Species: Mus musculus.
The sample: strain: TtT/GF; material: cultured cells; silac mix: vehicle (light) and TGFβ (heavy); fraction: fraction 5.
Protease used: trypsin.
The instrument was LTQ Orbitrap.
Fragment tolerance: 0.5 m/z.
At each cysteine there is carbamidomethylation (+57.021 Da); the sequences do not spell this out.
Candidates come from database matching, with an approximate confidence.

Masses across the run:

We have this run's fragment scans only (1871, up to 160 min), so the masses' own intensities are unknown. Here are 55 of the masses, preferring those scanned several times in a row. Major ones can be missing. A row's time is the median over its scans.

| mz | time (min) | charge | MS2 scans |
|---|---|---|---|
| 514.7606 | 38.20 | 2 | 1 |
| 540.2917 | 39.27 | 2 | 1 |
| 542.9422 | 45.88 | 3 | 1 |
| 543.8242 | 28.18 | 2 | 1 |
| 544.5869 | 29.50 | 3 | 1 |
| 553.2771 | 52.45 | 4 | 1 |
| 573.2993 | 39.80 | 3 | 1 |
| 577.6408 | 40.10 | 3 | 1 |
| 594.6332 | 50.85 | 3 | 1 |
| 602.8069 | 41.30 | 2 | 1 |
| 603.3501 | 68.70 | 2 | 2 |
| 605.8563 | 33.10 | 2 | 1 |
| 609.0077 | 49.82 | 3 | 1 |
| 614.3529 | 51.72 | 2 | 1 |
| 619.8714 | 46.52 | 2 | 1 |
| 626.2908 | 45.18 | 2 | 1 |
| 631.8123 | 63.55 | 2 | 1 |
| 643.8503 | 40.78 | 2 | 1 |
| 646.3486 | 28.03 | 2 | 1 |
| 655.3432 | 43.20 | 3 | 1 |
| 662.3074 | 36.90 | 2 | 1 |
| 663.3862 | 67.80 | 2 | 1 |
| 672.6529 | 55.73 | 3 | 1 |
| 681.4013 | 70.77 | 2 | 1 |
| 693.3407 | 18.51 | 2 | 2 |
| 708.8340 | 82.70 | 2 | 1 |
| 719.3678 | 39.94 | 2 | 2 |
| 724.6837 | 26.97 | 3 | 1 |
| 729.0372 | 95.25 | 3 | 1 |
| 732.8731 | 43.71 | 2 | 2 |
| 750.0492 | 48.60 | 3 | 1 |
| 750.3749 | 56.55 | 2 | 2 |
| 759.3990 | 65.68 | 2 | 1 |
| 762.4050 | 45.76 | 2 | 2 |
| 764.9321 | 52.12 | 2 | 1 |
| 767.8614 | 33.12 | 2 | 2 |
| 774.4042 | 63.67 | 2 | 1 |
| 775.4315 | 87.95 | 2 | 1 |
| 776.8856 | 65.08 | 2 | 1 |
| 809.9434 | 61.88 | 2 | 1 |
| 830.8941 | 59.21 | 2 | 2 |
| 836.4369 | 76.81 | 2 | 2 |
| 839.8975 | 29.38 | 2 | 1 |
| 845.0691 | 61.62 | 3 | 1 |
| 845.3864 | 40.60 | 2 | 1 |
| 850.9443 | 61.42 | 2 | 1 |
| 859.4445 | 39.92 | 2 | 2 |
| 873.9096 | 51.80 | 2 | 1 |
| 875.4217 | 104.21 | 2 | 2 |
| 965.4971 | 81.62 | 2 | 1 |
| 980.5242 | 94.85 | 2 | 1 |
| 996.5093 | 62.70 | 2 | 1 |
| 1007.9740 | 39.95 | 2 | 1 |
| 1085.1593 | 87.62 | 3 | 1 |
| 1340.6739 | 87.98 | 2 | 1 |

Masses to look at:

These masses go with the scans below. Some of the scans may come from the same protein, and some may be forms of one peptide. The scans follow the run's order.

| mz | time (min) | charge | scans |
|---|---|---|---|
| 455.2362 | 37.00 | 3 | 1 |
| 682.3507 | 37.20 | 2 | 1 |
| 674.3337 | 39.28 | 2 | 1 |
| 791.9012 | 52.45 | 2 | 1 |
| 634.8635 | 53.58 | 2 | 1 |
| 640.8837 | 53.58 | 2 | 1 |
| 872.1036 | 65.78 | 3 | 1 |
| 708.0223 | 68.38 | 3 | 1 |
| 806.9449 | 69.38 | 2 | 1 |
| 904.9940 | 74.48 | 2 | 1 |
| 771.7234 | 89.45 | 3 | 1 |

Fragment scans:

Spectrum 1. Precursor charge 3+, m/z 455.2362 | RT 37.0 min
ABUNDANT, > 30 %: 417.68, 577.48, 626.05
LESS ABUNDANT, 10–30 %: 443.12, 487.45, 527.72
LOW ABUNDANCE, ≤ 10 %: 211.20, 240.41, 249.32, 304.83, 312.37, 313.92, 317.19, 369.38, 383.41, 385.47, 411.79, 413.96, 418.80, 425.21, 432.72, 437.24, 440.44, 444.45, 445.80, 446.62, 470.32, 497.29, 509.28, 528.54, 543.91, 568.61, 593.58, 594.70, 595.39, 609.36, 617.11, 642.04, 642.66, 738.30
Peptide candidates:
* LPVDLAEEQGHR [99%]
Source protein: Cyclin-dependent kinase 4 inhibitor B (Cdkn2b, P55271)
What each peak is:
497.29 → y4
413.96 → y7^2
470.32 → y8^2
527.72 → y9^2
577.48 → y10^2
417.68 → y11^3
425.21 → b4
609.36 → b6
411.79 → y11-H2O^3
626.05 → y11^2 or y5

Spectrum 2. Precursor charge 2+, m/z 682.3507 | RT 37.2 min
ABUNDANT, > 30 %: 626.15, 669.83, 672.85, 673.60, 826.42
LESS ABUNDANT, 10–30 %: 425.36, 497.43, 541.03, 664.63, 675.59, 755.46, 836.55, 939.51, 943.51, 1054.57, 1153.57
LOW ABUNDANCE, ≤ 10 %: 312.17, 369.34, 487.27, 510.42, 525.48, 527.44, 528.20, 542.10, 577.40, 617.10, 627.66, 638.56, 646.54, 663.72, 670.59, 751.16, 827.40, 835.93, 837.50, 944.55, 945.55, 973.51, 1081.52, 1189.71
The same neutral mass as scan 1, at another charge and at about the same time. The peaks in common include scan 1's b4, y4 and y10^2.
Peptide candidates:
* LPVDLAEEQGHR [99%]
Source protein: Cyclin-dependent kinase 4 inhibitor B (Cdkn2b, P55271)
What each peak is:
312.17 → y2
369.34 → y3
497.43 → y4
755.46 → y6
826.42 → y7
939.51 → y8
1054.57 → y9
1153.57 → y10
577.40 → y10^2
425.36 → b4
1189.71 → b11
510.42 → a5
626.15 → y11^2 or y5
673.60 → precursor-H2O^2
827.40 → y7 M+1

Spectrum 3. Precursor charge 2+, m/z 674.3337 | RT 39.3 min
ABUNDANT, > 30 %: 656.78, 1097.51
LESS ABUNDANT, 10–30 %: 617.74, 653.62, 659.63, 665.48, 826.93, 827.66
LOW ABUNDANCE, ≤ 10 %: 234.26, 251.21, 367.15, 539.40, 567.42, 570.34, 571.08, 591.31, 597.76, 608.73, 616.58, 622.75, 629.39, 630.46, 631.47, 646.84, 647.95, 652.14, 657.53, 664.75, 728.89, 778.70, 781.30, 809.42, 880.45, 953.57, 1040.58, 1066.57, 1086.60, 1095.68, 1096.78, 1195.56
Peptide candidates:
* LHGSGDLEAWEK(+6.02) [99%]
Source protein: Cytosol aminopeptidase (Lap3, Q9CPY7)
What each peak is:
539.40 → y4
953.57 → y8
1040.58 → y9
1097.51 → y10
617.74 → y11^2
251.21 → b2
567.42 → b6
809.42 → b8
880.45 → b9
1066.57 → b10
1195.56 → b11
367.15 → a4
665.48 → precursor-H2O^2

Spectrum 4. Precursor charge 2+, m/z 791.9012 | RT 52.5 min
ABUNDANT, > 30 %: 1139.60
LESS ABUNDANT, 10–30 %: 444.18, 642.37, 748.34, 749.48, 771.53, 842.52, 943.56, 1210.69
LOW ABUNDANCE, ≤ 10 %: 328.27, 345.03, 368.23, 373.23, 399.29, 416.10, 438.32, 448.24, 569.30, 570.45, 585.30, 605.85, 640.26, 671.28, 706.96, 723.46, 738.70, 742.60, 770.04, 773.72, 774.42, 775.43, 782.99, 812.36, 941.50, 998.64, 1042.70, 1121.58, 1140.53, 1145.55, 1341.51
Peptide candidates:
* VAAMAPVTAEGFQER(+6.02) [99%]
Source protein: Cytoplasmic 60S subunit biogenesis factor ZNF622 (Znf622, Q91VY9)
What each peak is:
438.32 → y3
585.30 → y4
642.37 → y5
771.53 → y6
842.52 → y7
943.56 → y8
1139.60 → y10
570.45 → y10^2
1210.69 → y11
605.85 → y11^2
671.28 → y12^2
706.96 → y13^2
742.60 → y14^2
373.23 → b4
444.18 → b5
640.26 → b7
812.36 → b9
941.50 → b10
998.64 → b11
1145.55 → b12
1121.58 → y10-H2O
723.46 → b8-H2O
345.03 → a4
416.10 → a5
782.99 → precursor-H2O^2
1140.53 → y10 M+1

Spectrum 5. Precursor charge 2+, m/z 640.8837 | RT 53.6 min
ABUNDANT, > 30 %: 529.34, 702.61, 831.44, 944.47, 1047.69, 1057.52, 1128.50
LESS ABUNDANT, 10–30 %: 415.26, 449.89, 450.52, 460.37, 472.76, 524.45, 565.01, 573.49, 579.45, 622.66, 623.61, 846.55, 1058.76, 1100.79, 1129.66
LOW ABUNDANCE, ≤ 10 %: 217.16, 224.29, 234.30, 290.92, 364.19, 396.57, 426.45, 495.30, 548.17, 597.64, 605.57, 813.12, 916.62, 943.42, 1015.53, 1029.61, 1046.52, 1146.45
Peptide candidates:
* AR(+6.02)PELEELLAK(+6.02) [99%]
Source protein: Large ribosomal subunit protein mL48 (Mrpl48, Q8JZS9)
What each peak is:
224.29 → y2
450.52 → y4
579.45 → y5
1047.69 → y9
524.45 → y9^2
605.57 → y10^2
234.30 → b2
460.37 → b4
573.49 → b5
702.61 → b6
831.44 → b7
944.47 → b8
472.76 → b8^2
1057.52 → b9
529.34 → b9^2
1128.50 → b10
565.01 → b10^2
217.16 → b2-NH3
916.62 → a8
1100.79 → a10
1029.61 → y9-H2O or a9
1129.66 → b10 M+1

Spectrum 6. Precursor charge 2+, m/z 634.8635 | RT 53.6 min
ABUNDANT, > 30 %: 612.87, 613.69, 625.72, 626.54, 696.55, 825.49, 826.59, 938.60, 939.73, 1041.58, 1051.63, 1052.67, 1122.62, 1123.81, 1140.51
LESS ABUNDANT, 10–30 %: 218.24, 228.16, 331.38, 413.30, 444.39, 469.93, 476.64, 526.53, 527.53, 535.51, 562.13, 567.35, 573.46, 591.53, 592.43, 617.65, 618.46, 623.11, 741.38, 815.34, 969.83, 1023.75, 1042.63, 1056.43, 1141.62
Peptide candidates:
* ARPELEELLAK [99%]
Source protein: Large ribosomal subunit protein mL48 (Mrpl48, Q8JZS9)
What each peak is:
218.24 → y2
331.38 → y3
444.39 → y4
573.46 → y5
1041.58 → y9
228.16 → b2
567.35 → b5
696.55 → b6
825.49 → b7
413.30 → b7^2
938.60 → b8
469.93 → b8^2
1051.63 → b9
526.53 → b9^2
1122.62 → b10
562.13 → b10^2
625.72 → precursor-H2O^2
826.59 → b7 M+1
939.73 → b8 M+1
1042.63 → y9 M+1
1052.67 → b9 M+1
1123.81 → b10 M+1

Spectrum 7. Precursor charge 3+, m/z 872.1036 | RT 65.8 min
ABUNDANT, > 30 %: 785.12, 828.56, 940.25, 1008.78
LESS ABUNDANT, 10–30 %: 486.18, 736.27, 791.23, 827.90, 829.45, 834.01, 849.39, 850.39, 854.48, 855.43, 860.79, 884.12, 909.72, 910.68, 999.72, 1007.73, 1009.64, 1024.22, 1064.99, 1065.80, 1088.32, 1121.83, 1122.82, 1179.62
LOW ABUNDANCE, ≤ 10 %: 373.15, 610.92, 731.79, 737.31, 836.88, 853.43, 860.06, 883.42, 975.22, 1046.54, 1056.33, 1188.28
Peptide candidates:
* DEQLLHLSSELESSHNQVQSISK(+6.02) [99%]
Source protein: Golgb1 protein (Golgb1, B2RWW2)
What each peak is:
1046.54 → y9
610.92 → y11^2
731.79 → y13^2
883.42 → y16^2
940.25 → y17^2
1008.78 → y18^2
1064.99 → y19^2
1121.83 → y20^2
834.01 → y22^3
373.15 → b3
486.18 → b4
736.27 → b6
849.39 → b7
785.12 → b14^2
853.43 → b15^2
1024.22 → b18^2
1088.32 → b19^2
1188.28 → b21^2

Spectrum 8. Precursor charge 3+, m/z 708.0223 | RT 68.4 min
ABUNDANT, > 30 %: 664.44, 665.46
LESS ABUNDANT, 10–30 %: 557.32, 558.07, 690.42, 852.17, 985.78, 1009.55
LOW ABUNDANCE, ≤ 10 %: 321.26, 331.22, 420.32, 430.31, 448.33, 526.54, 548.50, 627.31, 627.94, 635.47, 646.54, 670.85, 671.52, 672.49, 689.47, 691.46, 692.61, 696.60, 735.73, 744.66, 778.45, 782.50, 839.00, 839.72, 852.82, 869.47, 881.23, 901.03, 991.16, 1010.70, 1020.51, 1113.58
Peptide candidates:
* GAALDVHESEPFSFSQGPLK(+6.02) [90%]
Source protein: C-terminal-binding protein 1 (Ctbp1, O88712)
What each peak is:
420.32 → y4
548.50 → y5
635.47 → y6
782.50 → y7
869.47 → y8
1113.58 → y10
557.32 → y10^2
664.44 → b7
1009.55 → b10
627.31 → b12^2
670.85 → b13^2
744.66 → b14^2
852.17 → b16^2
985.78 → b19^2
839.00 → y15-H2O^2
735.73 → b14-H2O^2
1010.70 → b10 M+1

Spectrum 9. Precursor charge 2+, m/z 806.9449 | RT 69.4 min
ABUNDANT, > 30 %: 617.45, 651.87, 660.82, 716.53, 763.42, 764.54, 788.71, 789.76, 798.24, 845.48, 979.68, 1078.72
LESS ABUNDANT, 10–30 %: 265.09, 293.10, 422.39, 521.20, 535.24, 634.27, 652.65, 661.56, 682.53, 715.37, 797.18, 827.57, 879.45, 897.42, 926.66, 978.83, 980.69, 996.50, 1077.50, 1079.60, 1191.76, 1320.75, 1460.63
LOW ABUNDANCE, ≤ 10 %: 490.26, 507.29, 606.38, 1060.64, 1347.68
Peptide candidates:
* YEEIVK(+6.02)EVSTYIK(+6.02) [99%]
Source protein: Elongation factor 1-alpha 1 (Eef1a1, P10126)
What each peak is:
617.45 → y5
716.53 → y6
845.48 → y7
979.68 → y8
1078.72 → y9
1191.76 → y10
1320.75 → y11
660.82 → y11^2
293.10 → b2
422.39 → b3
535.24 → b4
634.27 → b5
897.42 → b7
996.50 → b8
1347.68 → b11
1460.63 → b12
827.57 → y7-H2O
1060.64 → y9-H2O
879.45 → b7-H2O
265.09 → a2
507.29 → a4
606.38 → a5
798.24 → precursor-H2O^2
980.69 → y8 M+1
1079.60 → y9 M+1

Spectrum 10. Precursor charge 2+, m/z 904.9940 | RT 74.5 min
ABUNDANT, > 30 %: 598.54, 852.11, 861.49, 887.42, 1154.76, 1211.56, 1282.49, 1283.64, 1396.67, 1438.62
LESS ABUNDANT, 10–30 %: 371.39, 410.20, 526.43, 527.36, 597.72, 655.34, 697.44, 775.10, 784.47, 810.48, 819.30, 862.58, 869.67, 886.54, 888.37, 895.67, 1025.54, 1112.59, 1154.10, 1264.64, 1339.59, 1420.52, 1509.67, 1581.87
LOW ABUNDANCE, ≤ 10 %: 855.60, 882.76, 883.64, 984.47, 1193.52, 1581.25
Peptide candidates:
* VQGGALEESQLVAGVAFK(+6.02) [99%]
Source protein: T-complex protein 1 subunit eta (Cct7, P80313)
What each peak is:
371.39 → y3
527.36 → y5
598.54 → y6
697.44 → y7
810.48 → y8
1025.54 → y10
1154.76 → y11
1283.64 → y12
1396.67 → y13
1581.87 → y16
855.60 → y17^2
526.43 → b6
655.34 → b7
784.47 → b8
1112.59 → b11
1211.56 → b12
1282.49 → b13
1339.59 → b14
1438.62 → b15
1509.67 → b16
1193.52 → b12-H2O
1264.64 → b13-H2O
1420.52 → b15-H2O

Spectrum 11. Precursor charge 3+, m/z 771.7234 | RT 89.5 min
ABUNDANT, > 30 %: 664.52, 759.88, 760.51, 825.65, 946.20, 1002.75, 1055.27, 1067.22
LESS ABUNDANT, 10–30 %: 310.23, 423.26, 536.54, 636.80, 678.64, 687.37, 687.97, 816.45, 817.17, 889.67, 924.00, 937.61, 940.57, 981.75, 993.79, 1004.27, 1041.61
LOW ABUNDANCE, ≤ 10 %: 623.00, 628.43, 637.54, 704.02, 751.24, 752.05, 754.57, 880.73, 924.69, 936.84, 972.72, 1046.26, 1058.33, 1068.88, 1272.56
Peptide candidates:
* GFFDPNTHENLTYLQLLER(+6.02) [99%]
Source protein: Plectin (Plec, Q9QXS1) (or a close relative)
What each peak is:
310.23 → y2
423.26 → y3
536.54 → y4
664.52 → y5
940.57 → y7
1041.61 → y8
924.00 → y15^2
981.75 → y16^2
1055.27 → y17^2
704.02 → y17^3
1272.56 → b11
636.80 → b11^2
687.37 → b12^2
825.65 → b14^2
889.67 → b15^2
946.20 → b16^2
1002.75 → b17^2
1067.22 → b18^2
972.72 → y16-H2O^2
1046.26 → y17-H2O^2
759.88 → b13-H2O^2
816.45 → b14-H2O^2
993.79 → b17-H2O^2

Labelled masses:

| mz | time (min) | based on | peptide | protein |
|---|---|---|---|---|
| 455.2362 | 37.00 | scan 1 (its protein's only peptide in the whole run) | LPVDLAEEQGHR | Cdkn2b (rests on one peptide) |
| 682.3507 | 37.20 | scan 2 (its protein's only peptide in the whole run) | LPVDLAEEQGHR | Cdkn2b (rests on one peptide) |
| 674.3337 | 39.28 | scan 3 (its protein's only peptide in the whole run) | LHGSGDLEAWEK(+6.02) | Lap3 (rests on one peptide) |
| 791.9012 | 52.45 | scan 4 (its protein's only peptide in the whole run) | VAAMAPVTAEGFQER(+6.02) | Znf622 (rests on one peptide) |
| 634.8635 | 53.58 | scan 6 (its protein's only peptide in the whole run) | ARPELEELLAK | Mrpl48 (rests on one peptide) |
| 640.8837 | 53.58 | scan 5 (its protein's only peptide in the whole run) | AR(+6.02)PELEELLAK(+6.02) | Mrpl48 (rests on one peptide) |
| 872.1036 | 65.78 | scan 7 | DEQLLHLSSELESSHNQVQSISK(+6.02) | Golgb1 |
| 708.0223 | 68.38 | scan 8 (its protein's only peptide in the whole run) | GAALDVHESEPFSFSQGPLK(+6.02) | Ctbp1 (rests on one peptide) |
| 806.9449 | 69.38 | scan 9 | YEEIVK(+6.02)EVSTYIK(+6.02) | Eef1a1 |
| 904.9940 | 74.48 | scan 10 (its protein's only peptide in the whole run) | VQGGALEESQLVAGVAFK(+6.02) | Cct7 (rests on one peptide) |
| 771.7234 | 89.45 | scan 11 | GFFDPNTHENLTYLQLLER(+6.02) | Plec (or a close relative) |